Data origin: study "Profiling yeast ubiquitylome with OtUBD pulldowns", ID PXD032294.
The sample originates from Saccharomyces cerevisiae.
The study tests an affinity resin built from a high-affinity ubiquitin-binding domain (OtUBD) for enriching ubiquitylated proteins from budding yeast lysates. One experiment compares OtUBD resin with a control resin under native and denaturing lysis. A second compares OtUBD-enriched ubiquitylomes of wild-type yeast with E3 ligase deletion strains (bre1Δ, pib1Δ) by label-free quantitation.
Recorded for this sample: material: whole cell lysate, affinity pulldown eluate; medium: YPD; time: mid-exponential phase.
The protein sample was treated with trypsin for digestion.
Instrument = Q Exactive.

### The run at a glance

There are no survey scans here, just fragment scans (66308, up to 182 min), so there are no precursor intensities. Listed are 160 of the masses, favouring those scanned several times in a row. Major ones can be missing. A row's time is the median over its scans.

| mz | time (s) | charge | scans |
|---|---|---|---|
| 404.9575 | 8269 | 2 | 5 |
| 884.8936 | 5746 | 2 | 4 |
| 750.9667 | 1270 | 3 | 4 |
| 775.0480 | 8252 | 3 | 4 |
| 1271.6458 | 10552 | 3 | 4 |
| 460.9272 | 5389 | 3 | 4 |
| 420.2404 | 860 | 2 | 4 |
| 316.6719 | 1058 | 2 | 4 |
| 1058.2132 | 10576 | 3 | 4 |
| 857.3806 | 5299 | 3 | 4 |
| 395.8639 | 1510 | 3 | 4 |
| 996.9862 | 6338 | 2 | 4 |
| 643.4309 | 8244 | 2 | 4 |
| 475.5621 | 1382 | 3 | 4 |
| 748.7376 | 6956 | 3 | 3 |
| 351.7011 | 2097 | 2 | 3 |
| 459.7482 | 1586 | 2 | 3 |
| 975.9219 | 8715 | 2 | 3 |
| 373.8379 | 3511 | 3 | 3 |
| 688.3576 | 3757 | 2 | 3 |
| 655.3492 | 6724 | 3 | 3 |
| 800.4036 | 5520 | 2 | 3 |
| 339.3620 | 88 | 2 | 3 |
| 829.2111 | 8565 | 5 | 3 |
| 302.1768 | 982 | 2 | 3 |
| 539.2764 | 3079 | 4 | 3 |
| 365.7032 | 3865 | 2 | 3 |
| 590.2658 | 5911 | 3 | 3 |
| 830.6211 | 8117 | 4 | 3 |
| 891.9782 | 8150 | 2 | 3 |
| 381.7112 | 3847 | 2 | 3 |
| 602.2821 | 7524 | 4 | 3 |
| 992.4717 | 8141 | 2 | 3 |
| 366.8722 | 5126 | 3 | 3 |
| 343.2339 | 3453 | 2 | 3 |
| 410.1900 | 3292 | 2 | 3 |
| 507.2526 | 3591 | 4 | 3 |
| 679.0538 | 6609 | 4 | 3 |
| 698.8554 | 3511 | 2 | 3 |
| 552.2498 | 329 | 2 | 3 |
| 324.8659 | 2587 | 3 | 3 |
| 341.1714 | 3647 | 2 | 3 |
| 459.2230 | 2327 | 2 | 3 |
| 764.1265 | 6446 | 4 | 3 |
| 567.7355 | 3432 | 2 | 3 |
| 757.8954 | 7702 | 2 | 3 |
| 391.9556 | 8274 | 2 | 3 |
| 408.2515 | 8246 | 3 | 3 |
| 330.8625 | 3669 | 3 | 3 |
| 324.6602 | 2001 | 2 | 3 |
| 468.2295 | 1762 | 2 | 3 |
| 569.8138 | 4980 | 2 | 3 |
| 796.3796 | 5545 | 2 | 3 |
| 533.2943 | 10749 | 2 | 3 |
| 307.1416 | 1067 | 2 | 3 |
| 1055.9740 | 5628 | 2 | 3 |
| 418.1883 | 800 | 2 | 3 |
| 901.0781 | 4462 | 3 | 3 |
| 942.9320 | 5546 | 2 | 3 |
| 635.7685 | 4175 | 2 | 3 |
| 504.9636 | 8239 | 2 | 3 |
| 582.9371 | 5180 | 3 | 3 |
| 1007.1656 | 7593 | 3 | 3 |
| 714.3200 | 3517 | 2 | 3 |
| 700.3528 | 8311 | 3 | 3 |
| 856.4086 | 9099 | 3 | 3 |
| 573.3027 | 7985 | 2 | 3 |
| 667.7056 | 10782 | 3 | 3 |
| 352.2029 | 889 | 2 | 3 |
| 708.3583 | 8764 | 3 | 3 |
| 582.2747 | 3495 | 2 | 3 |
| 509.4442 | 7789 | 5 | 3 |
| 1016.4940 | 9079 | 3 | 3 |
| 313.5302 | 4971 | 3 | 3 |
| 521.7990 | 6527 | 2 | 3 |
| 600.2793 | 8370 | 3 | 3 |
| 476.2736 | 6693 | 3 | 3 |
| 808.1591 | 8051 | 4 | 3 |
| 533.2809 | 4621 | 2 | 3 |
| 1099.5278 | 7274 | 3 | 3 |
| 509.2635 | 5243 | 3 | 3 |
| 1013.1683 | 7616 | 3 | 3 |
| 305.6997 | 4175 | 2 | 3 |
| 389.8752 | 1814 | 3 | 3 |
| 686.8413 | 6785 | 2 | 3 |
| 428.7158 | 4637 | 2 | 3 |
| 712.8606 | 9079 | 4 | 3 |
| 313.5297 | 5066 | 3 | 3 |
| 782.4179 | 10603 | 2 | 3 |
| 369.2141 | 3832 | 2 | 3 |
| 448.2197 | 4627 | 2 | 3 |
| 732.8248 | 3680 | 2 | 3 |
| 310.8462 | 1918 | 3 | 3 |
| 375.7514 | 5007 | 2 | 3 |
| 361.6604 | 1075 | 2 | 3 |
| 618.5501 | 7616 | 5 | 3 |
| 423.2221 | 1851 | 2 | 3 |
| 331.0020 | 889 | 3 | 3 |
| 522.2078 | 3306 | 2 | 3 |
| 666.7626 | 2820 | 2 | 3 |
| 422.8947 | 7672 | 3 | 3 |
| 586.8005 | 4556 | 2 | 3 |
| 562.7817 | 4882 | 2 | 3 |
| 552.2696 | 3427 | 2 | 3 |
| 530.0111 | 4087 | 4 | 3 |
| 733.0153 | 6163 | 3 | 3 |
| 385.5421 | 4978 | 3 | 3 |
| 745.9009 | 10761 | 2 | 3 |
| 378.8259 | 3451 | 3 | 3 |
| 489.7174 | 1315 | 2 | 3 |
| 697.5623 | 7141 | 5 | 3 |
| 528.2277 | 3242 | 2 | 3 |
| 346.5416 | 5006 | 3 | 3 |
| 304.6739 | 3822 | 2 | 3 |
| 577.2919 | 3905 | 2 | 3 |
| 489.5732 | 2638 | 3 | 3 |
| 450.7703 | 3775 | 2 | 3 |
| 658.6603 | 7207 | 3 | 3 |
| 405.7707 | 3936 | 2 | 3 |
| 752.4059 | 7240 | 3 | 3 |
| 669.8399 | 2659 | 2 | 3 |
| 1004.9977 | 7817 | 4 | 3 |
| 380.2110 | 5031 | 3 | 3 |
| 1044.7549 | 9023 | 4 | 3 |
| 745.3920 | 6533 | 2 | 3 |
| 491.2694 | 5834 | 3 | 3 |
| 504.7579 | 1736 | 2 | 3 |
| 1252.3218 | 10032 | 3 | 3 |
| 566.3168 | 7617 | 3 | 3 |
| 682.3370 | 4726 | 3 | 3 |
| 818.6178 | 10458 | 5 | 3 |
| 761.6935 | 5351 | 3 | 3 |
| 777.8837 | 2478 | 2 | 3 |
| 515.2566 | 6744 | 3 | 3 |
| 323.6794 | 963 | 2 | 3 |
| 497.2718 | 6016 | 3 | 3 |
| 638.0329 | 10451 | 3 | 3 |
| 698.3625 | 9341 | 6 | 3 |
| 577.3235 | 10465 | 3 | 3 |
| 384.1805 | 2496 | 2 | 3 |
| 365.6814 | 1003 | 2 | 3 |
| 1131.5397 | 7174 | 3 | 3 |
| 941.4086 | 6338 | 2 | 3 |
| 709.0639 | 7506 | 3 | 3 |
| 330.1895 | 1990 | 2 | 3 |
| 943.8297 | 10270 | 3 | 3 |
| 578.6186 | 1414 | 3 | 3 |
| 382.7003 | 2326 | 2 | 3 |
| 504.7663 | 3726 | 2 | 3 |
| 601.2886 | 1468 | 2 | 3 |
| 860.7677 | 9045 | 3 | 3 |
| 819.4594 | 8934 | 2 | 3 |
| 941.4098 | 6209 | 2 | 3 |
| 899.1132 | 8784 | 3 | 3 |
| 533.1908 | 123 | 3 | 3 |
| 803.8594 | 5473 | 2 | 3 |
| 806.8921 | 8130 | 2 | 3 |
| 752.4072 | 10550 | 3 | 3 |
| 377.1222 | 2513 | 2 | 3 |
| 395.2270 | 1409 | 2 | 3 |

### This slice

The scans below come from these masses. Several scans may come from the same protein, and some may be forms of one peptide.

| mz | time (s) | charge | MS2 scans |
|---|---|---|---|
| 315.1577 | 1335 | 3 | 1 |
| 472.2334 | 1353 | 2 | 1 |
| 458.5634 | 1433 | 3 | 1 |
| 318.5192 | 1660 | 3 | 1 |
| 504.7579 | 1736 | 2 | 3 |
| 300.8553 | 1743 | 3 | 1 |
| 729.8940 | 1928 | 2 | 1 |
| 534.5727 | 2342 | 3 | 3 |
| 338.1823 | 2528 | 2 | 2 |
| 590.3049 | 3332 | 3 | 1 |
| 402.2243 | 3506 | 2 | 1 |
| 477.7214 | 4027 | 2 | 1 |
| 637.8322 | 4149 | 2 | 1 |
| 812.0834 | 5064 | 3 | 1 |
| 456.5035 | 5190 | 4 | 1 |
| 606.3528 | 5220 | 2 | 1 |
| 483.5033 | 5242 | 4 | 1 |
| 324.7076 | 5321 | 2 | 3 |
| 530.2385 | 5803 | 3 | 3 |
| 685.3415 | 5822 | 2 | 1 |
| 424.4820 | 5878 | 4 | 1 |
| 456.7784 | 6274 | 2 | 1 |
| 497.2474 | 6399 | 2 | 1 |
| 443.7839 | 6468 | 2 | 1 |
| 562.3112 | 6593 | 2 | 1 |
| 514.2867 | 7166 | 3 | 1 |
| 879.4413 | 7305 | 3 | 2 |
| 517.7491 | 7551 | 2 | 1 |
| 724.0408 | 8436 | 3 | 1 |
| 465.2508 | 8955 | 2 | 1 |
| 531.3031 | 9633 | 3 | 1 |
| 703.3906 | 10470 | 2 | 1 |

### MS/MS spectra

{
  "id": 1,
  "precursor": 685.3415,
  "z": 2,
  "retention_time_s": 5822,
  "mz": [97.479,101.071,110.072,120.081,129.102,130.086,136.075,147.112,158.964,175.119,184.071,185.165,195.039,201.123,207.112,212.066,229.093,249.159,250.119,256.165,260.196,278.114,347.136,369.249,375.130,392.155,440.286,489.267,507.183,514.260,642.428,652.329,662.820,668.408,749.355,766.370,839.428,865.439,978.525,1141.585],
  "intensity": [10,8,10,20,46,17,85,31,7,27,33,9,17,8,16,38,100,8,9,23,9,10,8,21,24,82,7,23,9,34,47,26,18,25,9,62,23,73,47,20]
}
Top candidate: NNYLVNYNDLK
ID confidence: confident, 99%
Fragment matches: 229.093 (b2), 136.075 (Y immonium), 392.155 (b3), 865.439 (y7), 766.370 (y6), 978.525 (y8), 129.102 (y1-H2O), 212.066 (b2-NH3), 147.112 (y1), 652.329 (y5), 375.130 (b3-NH3), 489.267 (y4), 1141.585 (y9), 130.086 (y1-NH3), 278.114 (internal NY), 507.183 (internal NYND), 260.196 (y2), 250.119 (internal NY-CO)

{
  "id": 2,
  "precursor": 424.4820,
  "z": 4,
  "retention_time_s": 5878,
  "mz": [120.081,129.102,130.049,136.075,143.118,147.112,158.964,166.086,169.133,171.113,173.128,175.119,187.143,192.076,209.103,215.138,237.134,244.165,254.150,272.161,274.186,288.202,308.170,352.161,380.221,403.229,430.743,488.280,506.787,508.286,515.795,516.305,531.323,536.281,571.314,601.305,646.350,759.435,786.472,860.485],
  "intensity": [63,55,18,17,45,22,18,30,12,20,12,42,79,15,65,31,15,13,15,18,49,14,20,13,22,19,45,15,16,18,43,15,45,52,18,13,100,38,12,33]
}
Top candidate: AHVDLEGLTLDKEVR
ID confidence: confident, 99%
Fragment matches: 646.350 (y5), 187.143 (internal LT-CO), 209.103 (b2), 536.281 (b5), 274.186 (y2), 430.743 (y7(2+)), 143.118 (internal GL-CO), 531.323 (y4), 515.795 (y9(2+)), 175.119 (y1), 759.435 (y6), 860.485 (y7), 215.138 (internal LT), 380.221 (y6(2+)), 308.170 (b3), 171.113 (internal GL), 403.229 (y3), 571.314 (y10-H2O(2+)), 272.161 (internal GLT), 508.286 (a5), 506.787 (y9-H2O(2+)), 237.134 (internal HV), 254.150 (internal GLT-H2O), 352.161 (internal HVD)

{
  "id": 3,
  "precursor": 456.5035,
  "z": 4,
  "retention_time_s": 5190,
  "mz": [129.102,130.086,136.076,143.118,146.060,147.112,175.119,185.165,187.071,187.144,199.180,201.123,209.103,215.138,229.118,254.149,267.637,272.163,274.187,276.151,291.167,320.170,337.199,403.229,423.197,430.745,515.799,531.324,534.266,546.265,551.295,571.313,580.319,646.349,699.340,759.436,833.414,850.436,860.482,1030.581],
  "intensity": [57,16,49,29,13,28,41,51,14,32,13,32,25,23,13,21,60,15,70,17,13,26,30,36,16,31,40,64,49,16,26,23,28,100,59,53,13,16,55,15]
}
Against scan 2, the neutral mass is about 128.09 Da heavier. The peaks in common include that scan's y2, y3, y4, y5, y6, y7, y7(2+) and y9(2+).
Top candidate: KAHVDLEGLTLDKEVR
ID confidence: fairly confident, 90%
Fragment matches: 646.349 (y5), 274.187 (y2), 531.324 (y4), 267.637 (b5-NH3(2+)), 860.482 (y7), 759.436 (y6), 534.266 (b5-NH3), 175.119 (y1), 515.799 (y9(2+)), 403.229 (y3), 187.144 (internal LT-CO), 201.123 (internal DL-CO), 430.745 (y7(2+)), 337.199 (b3), 580.319 (y10(2+)), 320.170 (b3-NH3), 551.295 (b5), 209.103 (internal AH), 571.313 (y10-H2O(2+)), 215.138 (internal LT), 276.151 (b5(2+)), 423.197 (internal AHVD), 850.436 (b8), 1030.581 (y9), 187.071 (internal EG), 229.118 (internal DL), 833.414 (b8-NH3)

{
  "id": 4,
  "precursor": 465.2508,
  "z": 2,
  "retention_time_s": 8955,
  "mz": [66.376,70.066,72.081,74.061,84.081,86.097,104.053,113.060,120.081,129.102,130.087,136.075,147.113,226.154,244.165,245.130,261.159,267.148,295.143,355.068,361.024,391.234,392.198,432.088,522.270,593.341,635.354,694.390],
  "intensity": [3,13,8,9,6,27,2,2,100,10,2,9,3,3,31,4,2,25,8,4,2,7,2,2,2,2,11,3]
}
Top candidate: FFLMFPK
ID confidence: confident, 99%
Fragment matches: 120.081 (F immonium), 244.165 (y2), 86.097 (L/I immonium), 267.148 (a2), 70.066 (P immonium), 635.354 (y5), 129.102 (y1-H2O), 295.143 (b2), 391.234 (y3), 84.081 (K-NH3 immonium), 245.130 (internal LM), 147.113 (y1), 226.154 (y2-H2O), 392.198 (internal FLM), 130.087 (y1-NH3), 261.159 (internal FL), 522.270 (y4), 104.053 (M immonium)

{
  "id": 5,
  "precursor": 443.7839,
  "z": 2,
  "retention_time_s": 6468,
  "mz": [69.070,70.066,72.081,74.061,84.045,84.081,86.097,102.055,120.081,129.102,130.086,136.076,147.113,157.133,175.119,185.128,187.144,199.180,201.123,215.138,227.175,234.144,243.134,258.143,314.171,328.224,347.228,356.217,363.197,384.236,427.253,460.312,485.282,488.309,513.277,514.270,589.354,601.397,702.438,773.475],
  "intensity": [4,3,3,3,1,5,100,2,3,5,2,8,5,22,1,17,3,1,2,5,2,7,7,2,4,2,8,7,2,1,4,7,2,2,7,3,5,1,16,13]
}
Top candidate: IALEILSK
ID confidence: confident, 99%
Fragment matches: 86.097 (L/I immonium), 157.133 (a2), 185.128 (b2), 702.438 (y6), 773.475 (y7), 347.228 (y3), 243.134 (internal LE), 460.312 (y4), 234.144 (y2), 356.217 (internal LEI), 589.354 (y5), 147.113 (y1), 84.081 (K-NH3 immonium), 129.102 (y1-H2O), 215.138 (internal LE-CO), 427.253 (b4), 314.171 (internal ALE), 227.175 (internal IL), 130.086 (y1-NH3), 102.055 (E immonium), 201.123 (internal LS), 199.180 (internal IL-CO), 84.045 (E-H2O immonium)

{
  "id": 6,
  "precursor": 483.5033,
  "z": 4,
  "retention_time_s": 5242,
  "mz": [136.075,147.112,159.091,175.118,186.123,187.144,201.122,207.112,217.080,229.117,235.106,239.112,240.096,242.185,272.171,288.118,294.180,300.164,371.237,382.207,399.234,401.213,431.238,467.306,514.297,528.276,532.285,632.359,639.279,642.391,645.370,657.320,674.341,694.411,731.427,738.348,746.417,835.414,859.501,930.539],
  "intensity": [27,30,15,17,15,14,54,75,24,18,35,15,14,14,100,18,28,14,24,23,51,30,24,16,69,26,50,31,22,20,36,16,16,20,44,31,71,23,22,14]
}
Top candidate: KGNVEEQTDALTITHFK
ID confidence: confident, 99%
Fragment matches: 272.171 (a3), 746.417 (y6), 201.122 (internal VE-CO), 399.234 (b4), 532.285 (y4), 645.370 (y5), 147.112 (y1), 294.180 (y2), 528.276 (b5), 217.080 (internal TD), 431.238 (y3), 371.237 (a4), 382.207 (b4-NH3), 859.501 (y7), 288.118 (internal TDA), 229.117 (internal VE), 657.320 (b6), 186.123 (b2), 239.112 (internal TH), 300.164 (b3), 930.539 (y8)

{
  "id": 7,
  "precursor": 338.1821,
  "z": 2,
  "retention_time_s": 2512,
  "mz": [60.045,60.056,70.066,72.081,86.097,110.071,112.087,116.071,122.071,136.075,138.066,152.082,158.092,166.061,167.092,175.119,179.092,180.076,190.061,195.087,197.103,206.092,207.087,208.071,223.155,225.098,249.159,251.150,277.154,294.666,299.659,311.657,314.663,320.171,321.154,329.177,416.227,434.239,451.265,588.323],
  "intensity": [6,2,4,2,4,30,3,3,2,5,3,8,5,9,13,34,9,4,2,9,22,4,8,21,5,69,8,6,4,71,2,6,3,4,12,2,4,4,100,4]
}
Top candidate: not identified

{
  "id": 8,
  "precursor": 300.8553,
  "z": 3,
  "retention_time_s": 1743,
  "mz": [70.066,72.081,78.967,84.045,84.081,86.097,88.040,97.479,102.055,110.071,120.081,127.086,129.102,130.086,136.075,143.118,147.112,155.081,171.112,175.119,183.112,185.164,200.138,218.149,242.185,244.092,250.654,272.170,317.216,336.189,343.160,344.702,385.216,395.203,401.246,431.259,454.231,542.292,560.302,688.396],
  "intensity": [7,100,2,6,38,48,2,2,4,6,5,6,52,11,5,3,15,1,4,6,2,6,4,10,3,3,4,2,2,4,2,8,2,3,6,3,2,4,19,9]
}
Top candidate: VLKENVAK
ID confidence: confident, 99%
Fragment matches: 72.081 (V immonium), 129.102 (y1-H2O), 86.097 (L/I immonium), 84.081 (K-NH3 immonium), 560.302 (y5), 147.112 (y1), 130.086 (y1-NH3), 218.149 (y2), 688.396 (y6), 344.702 (y6(2+)), 185.164 (a2), 401.246 (y7(2+)), 84.045 (E-H2O immonium), 102.055 (E immonium), 542.292 (y5-H2O), 200.138 (y2-H2O), 171.112 (internal VA), 336.189 (y6-NH3(2+)), 143.118 (internal VA-CO), 431.259 (y4), 242.185 (internal LK), 244.092 (internal EN), 317.216 (y3), 343.160 (internal ENV)

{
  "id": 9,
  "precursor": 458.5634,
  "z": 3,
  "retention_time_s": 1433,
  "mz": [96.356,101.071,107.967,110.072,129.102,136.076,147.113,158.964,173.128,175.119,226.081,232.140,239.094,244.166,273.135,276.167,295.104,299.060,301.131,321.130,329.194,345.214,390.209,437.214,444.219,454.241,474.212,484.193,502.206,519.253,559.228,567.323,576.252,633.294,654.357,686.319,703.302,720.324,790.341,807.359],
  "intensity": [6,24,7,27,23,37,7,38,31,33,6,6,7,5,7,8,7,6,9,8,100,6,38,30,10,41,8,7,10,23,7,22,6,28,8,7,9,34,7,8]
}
Top candidate: KPNNLSSNENTR
ID confidence: confident, 99%
Fragment matches: 454.241 (b4), 390.209 (y3), 720.324 (y6), 175.119 (y1), 437.214 (b4-NH3), 633.294 (y5), 519.253 (y4), 567.323 (b5), 703.302 (y6-NH3), 276.167 (y2), 807.359 (y7), 654.357 (b6)
Probable co-eluting peptide: HGGSYGQNQDPGR (3+), giving 232.140 (y2), 329.194 (y3), 444.219 (y4), 502.206 (b5), 559.228 (b6), 686.319 (y6)

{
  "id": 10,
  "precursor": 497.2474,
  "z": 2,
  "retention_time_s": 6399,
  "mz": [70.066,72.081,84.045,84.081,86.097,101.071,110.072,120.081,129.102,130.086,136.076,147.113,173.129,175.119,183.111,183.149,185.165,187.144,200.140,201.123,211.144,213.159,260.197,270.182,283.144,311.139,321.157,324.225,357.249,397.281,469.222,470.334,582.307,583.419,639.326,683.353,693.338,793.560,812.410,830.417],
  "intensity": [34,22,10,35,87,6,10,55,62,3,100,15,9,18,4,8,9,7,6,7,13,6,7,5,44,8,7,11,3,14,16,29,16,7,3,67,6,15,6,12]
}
Top candidate: YFTIMYR
ID confidence: confident, 99%
Fragment matches: 136.076 (Y immonium), 86.097 (L/I immonium), 683.353 (y5), 120.081 (F immonium), 283.144 (a2), 175.119 (y1), 582.307 (y4), 469.222 (y3), 830.417 (y6), 311.139 (b2), 321.157 (y2-NH3), 812.410 (y6-H2O)

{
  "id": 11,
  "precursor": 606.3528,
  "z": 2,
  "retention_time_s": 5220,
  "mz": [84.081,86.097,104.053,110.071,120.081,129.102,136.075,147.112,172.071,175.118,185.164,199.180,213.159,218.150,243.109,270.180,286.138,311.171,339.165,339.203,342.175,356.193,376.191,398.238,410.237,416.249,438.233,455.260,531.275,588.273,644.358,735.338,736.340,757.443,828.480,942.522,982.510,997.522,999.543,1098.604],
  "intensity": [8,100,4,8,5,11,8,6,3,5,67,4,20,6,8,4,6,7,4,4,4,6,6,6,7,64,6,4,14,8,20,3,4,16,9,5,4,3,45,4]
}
Top candidate: LVRALFYMAK
ID confidence: fairly confident, 90%
Fragment matches: 86.097 (L/I immonium), 185.164 (a2), 999.543 (y8), 213.159 (b2), 129.102 (y1-H2O), 84.081 (K-NH3 immonium), 136.075 (Y immonium), 218.150 (y2), 147.112 (y1), 120.081 (F immonium), 982.510 (y8-NH3), 104.053 (M immonium), 1098.604 (y9)

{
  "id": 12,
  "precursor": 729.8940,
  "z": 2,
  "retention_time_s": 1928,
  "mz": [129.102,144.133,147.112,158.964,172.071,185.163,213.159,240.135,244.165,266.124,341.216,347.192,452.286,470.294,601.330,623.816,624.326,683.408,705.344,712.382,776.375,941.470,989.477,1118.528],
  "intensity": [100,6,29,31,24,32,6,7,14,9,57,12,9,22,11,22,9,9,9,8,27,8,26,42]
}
Relative to scan 8, this peptide measures about 558.23 Da heavier. Shared peaks include scan 8's y1. Shifted by that mass, divided by the ion's charge: that scan's y2 to 776.375 (y7 here), y4 to 989.477 (y9 here), y5 to 1118.528 (y10 here), y6(2+) to 623.816 (y11(2+) here).
Top candidate: VLKENVAKDDAEK
ID confidence: confident, 99%
Fragment matches: 129.102 (y1-H2O), 1118.528 (y10), 185.163 (a2), 147.112 (y1), 776.375 (y7), 989.477 (y9), 470.294 (b4), 623.816 (y11(2+)), 347.192 (y3), 705.344 (y6), 683.408 (b6), 452.286 (b4-H2O), 213.159 (b2)

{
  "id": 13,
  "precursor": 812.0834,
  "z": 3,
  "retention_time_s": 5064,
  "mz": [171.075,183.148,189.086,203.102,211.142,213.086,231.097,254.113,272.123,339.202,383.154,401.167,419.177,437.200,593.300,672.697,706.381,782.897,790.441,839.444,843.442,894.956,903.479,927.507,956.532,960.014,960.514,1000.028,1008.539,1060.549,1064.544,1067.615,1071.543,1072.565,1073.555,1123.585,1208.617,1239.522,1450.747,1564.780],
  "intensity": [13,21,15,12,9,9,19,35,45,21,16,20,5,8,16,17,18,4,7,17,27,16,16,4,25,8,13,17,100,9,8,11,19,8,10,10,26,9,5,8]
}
Top candidate: STTEPIQLNNKHDLHLRPGTY
ID confidence: confident, 99%
Fragment matches: 1008.539 (y17(2+)), 272.123 (b3-H2O), 843.442 (y7), 1208.617 (y10), 956.532 (y8), 183.148 (internal PI-CO), 339.202 (internal PIQ), 401.167 (b4-H2O), 1071.543 (y9), 231.097 (internal TE), 706.381 (y6), 839.444 (y14(2+)), 1000.028 (y17-NH3(2+)), 894.956 (y15-NH3(2+)), 593.300 (y5), 903.479 (y15(2+)), 189.086 (b2), 171.075 (b2-H2O), 960.514 (y16(2+) M+1), 203.102 (internal TT), 1123.585 (y19(2+)), 211.142 (internal PI), 213.086 (internal TE-H2O), 1064.544 (y18-NH3(2+)), 1564.780 (y13), 960.014 (y16(2+)), 437.200 (y4), 419.177 (b4), 1450.747 (y12), 782.897 (y13(2+))

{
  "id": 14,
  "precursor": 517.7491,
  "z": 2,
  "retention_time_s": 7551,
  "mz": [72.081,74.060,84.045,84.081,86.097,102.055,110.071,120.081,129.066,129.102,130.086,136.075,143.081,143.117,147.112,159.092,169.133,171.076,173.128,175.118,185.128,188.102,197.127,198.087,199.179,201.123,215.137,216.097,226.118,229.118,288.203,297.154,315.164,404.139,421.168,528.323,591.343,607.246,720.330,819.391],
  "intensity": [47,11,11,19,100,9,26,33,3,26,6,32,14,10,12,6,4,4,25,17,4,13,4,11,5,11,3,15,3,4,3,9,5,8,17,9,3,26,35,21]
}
Top candidate: NTVLWPC[Methylthio]R
ID confidence: confident, 99%
Fragment matches: 86.097 (L/I immonium), 72.081 (V immonium), 720.330 (y5), 607.246 (y4), 173.128 (internal TV-CO), 819.391 (y6), 421.168 (y3), 175.118 (y1), 216.097 (b2), 188.102 (a2), 201.123 (internal TV), 198.087 (b2-H2O), 74.060 (T immonium), 297.154 (b3-H2O), 404.139 (y3-NH3), 159.092 (W immonium), 315.164 (b3)

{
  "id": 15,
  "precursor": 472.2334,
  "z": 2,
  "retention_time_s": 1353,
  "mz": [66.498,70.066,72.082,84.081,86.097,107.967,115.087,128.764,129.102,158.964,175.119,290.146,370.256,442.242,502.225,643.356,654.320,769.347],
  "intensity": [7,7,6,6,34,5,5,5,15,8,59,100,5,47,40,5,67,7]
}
Top candidate: IGRDPDDR
ID confidence: fairly confident, 90%
Fragment matches: 290.146 (y2), 654.320 (b6), 175.119 (y1), 442.242 (b4), 502.225 (y4), 86.097 (L/I immonium), 70.066 (P immonium), 769.347 (b7)

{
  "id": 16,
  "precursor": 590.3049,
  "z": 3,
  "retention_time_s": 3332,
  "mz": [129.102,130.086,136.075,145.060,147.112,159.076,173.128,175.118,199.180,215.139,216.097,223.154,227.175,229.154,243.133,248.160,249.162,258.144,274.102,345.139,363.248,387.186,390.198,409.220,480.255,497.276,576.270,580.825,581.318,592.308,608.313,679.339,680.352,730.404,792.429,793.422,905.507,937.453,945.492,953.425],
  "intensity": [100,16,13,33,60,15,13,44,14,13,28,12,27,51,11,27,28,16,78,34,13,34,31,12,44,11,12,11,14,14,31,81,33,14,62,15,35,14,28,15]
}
Top candidate: HISAAQSQSQNLINEK picked at isotope +1
ID confidence: fairly confident, 90%
Fragment matches: 129.102 (y1-H2O), 147.112 (y1), 480.255 (b5), 680.352 (y12(2+)), 390.198 (y3), 608.313 (b6), 945.492 (y8), 130.086 (y1-NH3), 258.144 (y2-H2O), 730.404 (y6), 223.154 (a2), 409.220 (b4)

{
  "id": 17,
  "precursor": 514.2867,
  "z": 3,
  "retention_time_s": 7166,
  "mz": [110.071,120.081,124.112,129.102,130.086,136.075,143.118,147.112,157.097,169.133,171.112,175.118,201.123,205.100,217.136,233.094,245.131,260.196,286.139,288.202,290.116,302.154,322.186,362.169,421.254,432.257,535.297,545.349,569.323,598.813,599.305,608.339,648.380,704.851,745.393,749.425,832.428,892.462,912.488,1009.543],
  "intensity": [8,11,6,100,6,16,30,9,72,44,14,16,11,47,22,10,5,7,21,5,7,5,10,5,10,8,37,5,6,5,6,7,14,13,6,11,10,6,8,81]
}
Top candidate: no confident match

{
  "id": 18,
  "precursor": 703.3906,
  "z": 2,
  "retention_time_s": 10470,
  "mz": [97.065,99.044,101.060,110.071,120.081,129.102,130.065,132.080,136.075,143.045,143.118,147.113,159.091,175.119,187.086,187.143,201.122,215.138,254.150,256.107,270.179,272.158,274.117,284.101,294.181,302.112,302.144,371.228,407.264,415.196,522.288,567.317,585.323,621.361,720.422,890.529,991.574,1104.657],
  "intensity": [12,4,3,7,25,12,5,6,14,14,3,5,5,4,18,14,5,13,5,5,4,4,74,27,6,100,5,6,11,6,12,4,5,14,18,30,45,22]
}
Top candidate: DWITGIVVDLFK
ID confidence: confident, 99%
Fragment matches: 302.112 (b2), 274.117 (a2), 991.574 (y9), 890.529 (y8), 284.101 (b2-H2O), 120.081 (F immonium), 1104.657 (y10), 720.422 (y6), 187.143 (internal IT-CO), 621.361 (y5), 215.138 (internal IT), 522.288 (y4), 129.102 (y1-H2O), 407.264 (y3), 415.196 (b3), 371.228 (internal TGIV), 294.181 (y2), 159.091 (W immonium), 254.150 (internal ITG-H2O), 147.113 (y1), 272.158 (internal ITG), 270.179 (internal GIV)

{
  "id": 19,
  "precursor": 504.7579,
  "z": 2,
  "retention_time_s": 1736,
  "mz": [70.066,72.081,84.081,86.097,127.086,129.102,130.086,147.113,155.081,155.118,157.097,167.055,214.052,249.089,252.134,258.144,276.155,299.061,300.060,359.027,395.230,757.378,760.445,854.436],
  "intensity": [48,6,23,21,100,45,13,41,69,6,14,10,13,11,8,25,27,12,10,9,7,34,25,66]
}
Top candidate: GPPPGVNNEK
ID confidence: fairly confident, 90%
Fragment matches: 127.086 (a2), 155.081 (b2), 854.436 (y8), 70.066 (P immonium), 129.102 (y1-H2O), 147.113 (y1), 757.378 (y7), 276.155 (y2), 258.144 (y2-H2O), 84.081 (K-NH3 immonium), 157.097 (internal GV), 130.086 (y1-NH3), 252.134 (b3), 72.081 (V immonium)

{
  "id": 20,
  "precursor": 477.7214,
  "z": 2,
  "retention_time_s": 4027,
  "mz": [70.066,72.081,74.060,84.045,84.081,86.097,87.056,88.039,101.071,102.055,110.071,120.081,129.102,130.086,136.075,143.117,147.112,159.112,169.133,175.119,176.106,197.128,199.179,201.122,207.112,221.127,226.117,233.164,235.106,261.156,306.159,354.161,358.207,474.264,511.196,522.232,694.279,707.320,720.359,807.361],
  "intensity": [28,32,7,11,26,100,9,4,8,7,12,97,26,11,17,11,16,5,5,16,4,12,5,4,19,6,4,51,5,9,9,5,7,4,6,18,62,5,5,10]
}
Top candidate: FLGDSEMR
ID confidence: confident, 99%
Fragment matches: 86.097 (L/I immonium), 120.081 (F immonium), 694.279 (y6), 233.164 (a2), 522.232 (y4), 175.119 (y1), 84.045 (E-H2O immonium), 807.361 (y7), 306.159 (y2), 261.156 (b2), 102.055 (E immonium), 88.039 (D immonium)

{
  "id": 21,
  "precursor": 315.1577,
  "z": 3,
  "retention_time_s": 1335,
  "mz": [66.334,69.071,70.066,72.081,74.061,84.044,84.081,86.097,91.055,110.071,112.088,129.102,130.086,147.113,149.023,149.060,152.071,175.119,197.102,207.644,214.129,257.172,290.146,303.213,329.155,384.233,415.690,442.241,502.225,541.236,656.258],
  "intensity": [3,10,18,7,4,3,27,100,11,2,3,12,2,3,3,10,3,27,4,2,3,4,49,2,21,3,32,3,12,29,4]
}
Same neutral mass as scan 15, in a different charge state and at about the same time. Shared peaks include scan 15's b4, y1, y2 and y4.
Top candidate: IGRDPDDR
ID confidence: fairly confident, 95%
Fragment matches: 86.097 (L/I immonium), 290.146 (y2), 415.690 (y7(2+)), 175.119 (y1), 329.155 (internal GRD), 70.066 (P immonium), 502.225 (y4), 112.088 (R-NH3 immonium), 214.129 (internal GR), 442.241 (b4)

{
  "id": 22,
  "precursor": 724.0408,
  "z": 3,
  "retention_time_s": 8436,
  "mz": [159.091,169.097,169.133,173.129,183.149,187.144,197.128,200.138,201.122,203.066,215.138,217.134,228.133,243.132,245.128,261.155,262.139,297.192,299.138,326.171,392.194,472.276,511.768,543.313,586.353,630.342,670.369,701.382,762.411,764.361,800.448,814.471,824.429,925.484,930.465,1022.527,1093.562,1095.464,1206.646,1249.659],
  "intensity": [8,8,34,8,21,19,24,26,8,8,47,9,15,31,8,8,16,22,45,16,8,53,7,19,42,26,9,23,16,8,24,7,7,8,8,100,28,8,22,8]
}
Top candidate: YYPVFDVNKIDNPIVMNK picked at isotope +1
ID confidence: tentative, 50%
Fragment matches: 299.138 (a2), 392.194 (y3), 930.465 (y8), 261.155 (y2)

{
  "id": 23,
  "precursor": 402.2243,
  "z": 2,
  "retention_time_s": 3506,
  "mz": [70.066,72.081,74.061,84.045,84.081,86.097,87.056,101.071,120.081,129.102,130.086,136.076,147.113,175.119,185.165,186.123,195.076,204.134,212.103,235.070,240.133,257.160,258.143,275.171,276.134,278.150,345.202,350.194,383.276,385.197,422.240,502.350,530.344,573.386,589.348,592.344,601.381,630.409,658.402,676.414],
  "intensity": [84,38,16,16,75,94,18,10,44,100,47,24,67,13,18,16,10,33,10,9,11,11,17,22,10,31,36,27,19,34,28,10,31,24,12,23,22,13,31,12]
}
Top candidate: NPGLFQK
ID confidence: confident, 99%
Fragment matches: 129.102 (y1-H2O), 86.097 (L/I immonium), 70.066 (P immonium), 84.081 (K-NH3 immonium), 147.113 (y1), 130.086 (y1-NH3), 120.081 (F immonium), 345.202 (y6(2+)), 422.240 (y3), 592.344 (y5), 275.171 (y2), 87.056 (a1), 258.143 (y2-NH3), 84.045 (Q-NH3 immonium), 257.160 (y2-H2O), 276.134 (internal FQ), 101.071 (Q immonium), 195.076 (b2-NH3), 212.103 (b2)

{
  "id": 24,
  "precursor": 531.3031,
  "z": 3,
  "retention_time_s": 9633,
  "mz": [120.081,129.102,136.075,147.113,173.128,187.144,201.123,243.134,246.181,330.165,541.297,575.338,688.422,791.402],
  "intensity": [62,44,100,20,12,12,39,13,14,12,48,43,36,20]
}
Top candidate: KPSDIYSILSEIVK
ID confidence: fairly confident, 90%
Fragment matches: 136.075 (Y immonium), 541.297 (b5), 129.102 (y1-H2O), 575.338 (y5), 201.123 (internal SI), 688.422 (y6), 147.113 (y1), 246.181 (y2), 243.134 (internal EI), 173.128 (internal SI-CO), 330.165 (internal LSE)

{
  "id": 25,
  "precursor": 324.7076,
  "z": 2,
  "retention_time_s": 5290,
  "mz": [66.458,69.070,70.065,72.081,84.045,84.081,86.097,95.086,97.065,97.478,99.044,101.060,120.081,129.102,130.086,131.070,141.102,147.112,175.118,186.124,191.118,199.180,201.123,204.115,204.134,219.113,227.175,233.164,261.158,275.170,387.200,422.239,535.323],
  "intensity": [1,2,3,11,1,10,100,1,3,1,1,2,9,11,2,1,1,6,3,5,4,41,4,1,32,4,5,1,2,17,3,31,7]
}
Top candidate: none found

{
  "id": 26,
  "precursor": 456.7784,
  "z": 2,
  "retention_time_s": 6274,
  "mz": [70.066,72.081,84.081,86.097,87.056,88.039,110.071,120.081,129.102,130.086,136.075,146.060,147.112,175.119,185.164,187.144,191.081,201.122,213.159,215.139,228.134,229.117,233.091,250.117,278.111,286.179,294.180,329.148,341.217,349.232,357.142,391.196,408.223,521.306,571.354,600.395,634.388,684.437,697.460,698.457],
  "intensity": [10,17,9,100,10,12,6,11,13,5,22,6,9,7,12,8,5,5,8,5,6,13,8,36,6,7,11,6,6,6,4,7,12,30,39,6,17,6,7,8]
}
Top candidate: IDIPISVR
ID confidence: fairly confident, 90%
Fragment matches: 86.097 (L/I immonium), 571.354 (y5), 72.081 (V immonium), 229.117 (b2), 88.039 (D immonium), 70.066 (P immonium), 175.119 (y1), 286.179 (y5(2+)), 684.437 (y6), 201.122 (a2)

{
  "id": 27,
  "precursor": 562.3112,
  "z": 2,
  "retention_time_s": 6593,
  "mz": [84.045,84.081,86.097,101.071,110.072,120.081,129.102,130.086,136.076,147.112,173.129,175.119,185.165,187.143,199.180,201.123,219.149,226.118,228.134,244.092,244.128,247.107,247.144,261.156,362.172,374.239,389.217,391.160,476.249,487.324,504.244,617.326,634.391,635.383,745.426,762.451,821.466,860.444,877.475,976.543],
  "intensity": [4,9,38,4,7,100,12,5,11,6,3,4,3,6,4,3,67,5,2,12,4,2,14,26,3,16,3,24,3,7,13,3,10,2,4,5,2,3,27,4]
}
Top candidate: FVDQFLINK
ID confidence: confident, 99%
Fragment matches: 120.081 (F immonium), 219.149 (a2), 86.097 (L/I immonium), 877.475 (y7), 261.156 (y2), 391.160 (internal DQF), 374.239 (y3), 247.144 (b2), 504.244 (internal DQFL), 244.092 (internal DQ), 129.102 (y1-H2O), 634.391 (y5), 84.081 (K-NH3 immonium), 487.324 (y4), 147.112 (y1), 762.451 (y6), 130.086 (y1-NH3), 244.128 (y2-NH3), 745.426 (y6-NH3), 976.543 (y8), 84.045 (Q-NH3 immonium), 101.071 (Q immonium), 389.217 (internal QFL), 362.172 (b3), 860.444 (y7-NH3), 228.134 (internal IN)

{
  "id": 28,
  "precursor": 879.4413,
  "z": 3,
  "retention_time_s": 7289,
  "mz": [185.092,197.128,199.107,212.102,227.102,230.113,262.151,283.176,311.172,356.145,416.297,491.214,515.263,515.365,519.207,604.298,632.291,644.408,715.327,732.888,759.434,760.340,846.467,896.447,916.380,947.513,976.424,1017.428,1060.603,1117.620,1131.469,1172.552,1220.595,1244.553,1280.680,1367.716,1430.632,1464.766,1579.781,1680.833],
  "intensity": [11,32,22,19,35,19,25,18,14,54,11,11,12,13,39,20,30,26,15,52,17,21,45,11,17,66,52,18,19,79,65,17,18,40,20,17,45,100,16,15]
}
Top candidate: unassigned

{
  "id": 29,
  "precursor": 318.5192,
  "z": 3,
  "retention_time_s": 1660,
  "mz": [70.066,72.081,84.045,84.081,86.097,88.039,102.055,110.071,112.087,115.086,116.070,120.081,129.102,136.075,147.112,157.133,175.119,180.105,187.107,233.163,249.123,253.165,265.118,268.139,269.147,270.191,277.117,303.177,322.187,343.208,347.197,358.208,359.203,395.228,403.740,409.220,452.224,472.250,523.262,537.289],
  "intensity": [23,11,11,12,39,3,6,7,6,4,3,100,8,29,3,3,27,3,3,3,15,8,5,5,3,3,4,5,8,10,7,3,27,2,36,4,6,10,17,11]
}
Top candidate: FLRPHQR
ID confidence: confident, 99%
Fragment matches: 120.081 (F immonium), 86.097 (L/I immonium), 403.740 (y6(2+)), 175.119 (y1), 70.066 (P immonium), 84.045 (Q-NH3 immonium), 537.289 (y4), 347.197 (y5(2+)), 110.071 (H immonium), 112.087 (R-NH3 immonium), 303.177 (y2), 269.147 (y4(2+)), 270.191 (internal LR), 233.163 (a2), 395.228 (y6-NH3(2+))

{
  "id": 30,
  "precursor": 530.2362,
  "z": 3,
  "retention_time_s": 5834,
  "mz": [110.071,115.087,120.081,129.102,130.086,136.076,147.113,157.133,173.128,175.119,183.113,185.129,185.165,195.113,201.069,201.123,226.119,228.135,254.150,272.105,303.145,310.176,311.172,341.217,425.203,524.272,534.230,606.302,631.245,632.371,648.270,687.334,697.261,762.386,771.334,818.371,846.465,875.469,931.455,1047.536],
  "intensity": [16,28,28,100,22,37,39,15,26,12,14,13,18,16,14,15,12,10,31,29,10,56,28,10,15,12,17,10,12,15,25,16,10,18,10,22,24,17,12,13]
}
Top candidate: none found

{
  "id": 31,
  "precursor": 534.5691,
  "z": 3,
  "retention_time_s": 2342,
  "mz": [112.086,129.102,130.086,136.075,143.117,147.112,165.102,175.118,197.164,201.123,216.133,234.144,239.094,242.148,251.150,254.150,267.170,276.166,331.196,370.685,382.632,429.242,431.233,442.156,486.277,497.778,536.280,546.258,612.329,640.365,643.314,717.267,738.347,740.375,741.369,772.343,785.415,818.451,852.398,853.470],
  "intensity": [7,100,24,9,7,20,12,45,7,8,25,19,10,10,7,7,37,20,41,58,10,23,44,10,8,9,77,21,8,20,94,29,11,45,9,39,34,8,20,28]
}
Top candidate: DNKDEDIPDNDPSK
ID confidence: fairly confident, 90%
Fragment matches: 129.102 (y1-H2O), 331.196 (y3), 772.343 (y7), 717.267 (b6), 216.133 (y2-H2O), 130.086 (y1-NH3), 147.112 (y1), 234.144 (y2)

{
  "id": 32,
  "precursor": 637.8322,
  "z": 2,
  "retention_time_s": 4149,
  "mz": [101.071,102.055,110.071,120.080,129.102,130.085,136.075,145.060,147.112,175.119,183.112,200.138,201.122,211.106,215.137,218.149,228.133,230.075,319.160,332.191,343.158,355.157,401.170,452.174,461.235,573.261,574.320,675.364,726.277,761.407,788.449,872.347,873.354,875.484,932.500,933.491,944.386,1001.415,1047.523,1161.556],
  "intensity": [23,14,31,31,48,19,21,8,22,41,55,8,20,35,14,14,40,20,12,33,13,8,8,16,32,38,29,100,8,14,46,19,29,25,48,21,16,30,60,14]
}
Top candidate: LNDGSITLENAK
ID confidence: confident, 99%
Fragment matches: 675.364 (y6), 1047.523 (y10), 932.500 (y9), 129.102 (y1-H2O), 788.449 (y7), 228.133 (b2), 211.106 (b2-NH3), 332.191 (y3), 461.235 (y4), 574.320 (y5), 875.484 (y8), 147.112 (y1), 201.122 (y2-NH3), 230.075 (internal ND), 130.085 (y1-NH3), 1161.556 (y11), 218.149 (y2), 102.055 (E immonium), 215.137 (internal IT), 343.158 (b3), 145.060 (internal GS), 200.138 (a2)

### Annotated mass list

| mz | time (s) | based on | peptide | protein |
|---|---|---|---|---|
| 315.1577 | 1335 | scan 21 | IGRDPDDR | HLJ1 |
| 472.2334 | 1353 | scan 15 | IGRDPDDR | HLJ1 |
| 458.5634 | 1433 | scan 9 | KPNNLSSNENTR | RDH54 |
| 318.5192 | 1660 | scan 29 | FLRPHQR | RDH54 |
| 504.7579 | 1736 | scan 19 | GPPPGVNNEK | WWM1 |
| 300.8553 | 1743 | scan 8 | VLKENVAK | MNP1 |
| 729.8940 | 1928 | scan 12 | VLKENVAKDDAEK | MNP1 |
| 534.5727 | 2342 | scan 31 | DNKDEDIPDNDPSK | ASI1 |
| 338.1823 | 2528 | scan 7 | unassigned | - |
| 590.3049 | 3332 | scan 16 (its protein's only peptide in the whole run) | HISAAQSQSQNLINEK picked at isotope +1 | SKN1 (rests on one peptide) |
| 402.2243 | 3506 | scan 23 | NPGLFQK | APT1 |
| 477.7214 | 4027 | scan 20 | FLGDSEMR | RDH54 |
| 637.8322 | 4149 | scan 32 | LNDGSITLENAK | DRE2 |
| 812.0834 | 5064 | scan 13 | STTEPIQLNNKHDLHLRPGTY | TY1A-DR6 (or a close relative) |
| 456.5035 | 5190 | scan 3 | KAHVDLEGLTLDKEVR | ARG1 |
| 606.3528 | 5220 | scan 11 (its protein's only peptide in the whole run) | LVRALFYMAK | YTA6 (rests on one peptide) |
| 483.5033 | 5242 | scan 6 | KGNVEEQTDALTITHFK | RVS167 |
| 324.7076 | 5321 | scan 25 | unassigned | - |
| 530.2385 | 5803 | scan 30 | unassigned | - |
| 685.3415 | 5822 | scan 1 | NNYLVNYNDLK | BUL1 |
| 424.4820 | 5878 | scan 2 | AHVDLEGLTLDKEVR | ARG1 |
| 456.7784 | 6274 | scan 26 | IDIPISVR | BUL1 |
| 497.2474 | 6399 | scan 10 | YFTIMYR | RDH54 |
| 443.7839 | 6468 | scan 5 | IALEILSK | HLJ1 |
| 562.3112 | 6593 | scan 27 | FVDQFLINK | DRE2 |
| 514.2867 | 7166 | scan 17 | unassigned | - |
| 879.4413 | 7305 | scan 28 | unassigned | - |
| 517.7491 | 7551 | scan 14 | NTVLWPC[Methylthio]R | ASI1 |
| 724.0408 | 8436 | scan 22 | YYPVFDVNKIDNPIVMNK picked at isotope +1 (uncertain) | RDH54, if the peptide is right |
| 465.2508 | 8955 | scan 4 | FFLMFPK | ASI1 |
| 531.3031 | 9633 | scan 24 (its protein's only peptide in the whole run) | KPSDIYSILSEIVK | APC1 (rests on one peptide) |
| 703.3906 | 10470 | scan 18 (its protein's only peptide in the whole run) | DWITGIVVDLFK | TSR2 (rests on one peptide) |

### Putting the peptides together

- Scans 1 and 26: 2 peptides of Ubiquitin ligase-binding protein BUL1 (BUL1, P48524). These scans cover residues 568-578 and 965-972 of its 976 residues.
- Scans 2 and 3: 2 peptides of Argininosuccinate synthase (ARG1, P22768). These scans cover residues 295-310 of its 420 residues.
- Scans 4, 14 and 31: 3 peptides of ERAD-associated E3 ubiquitin-protein ligase ASI1 (ASI1, P54074). These scans cover residues 402-408, 427-440 and 577-584 of its 624 residues.
- Scans 5, 15 and 21: 2 peptides of Protein HLJ1 (HLJ1, P48353). These scans cover residues 10-17 and 84-91 of its 224 residues.
- Scans 8 and 12: 2 peptides of Large ribosomal subunit protein bL12m (MNP1, P53163). These scans cover residues 167-179 of its 194 residues.
- Scans 9, 10, 20 and 29: 4 peptides of DNA repair and recombination protein RDH54 (RDH54, P38086). These scans cover residues 95-113, 295-301 and 812-819 of its 958 residues. Scan 22 may belong here too.
- Scans 27 and 32: 2 peptides of Fe-S cluster assembly protein DRE2 (DRE2, P36152). These scans cover residues 36-56 of its 348 residues.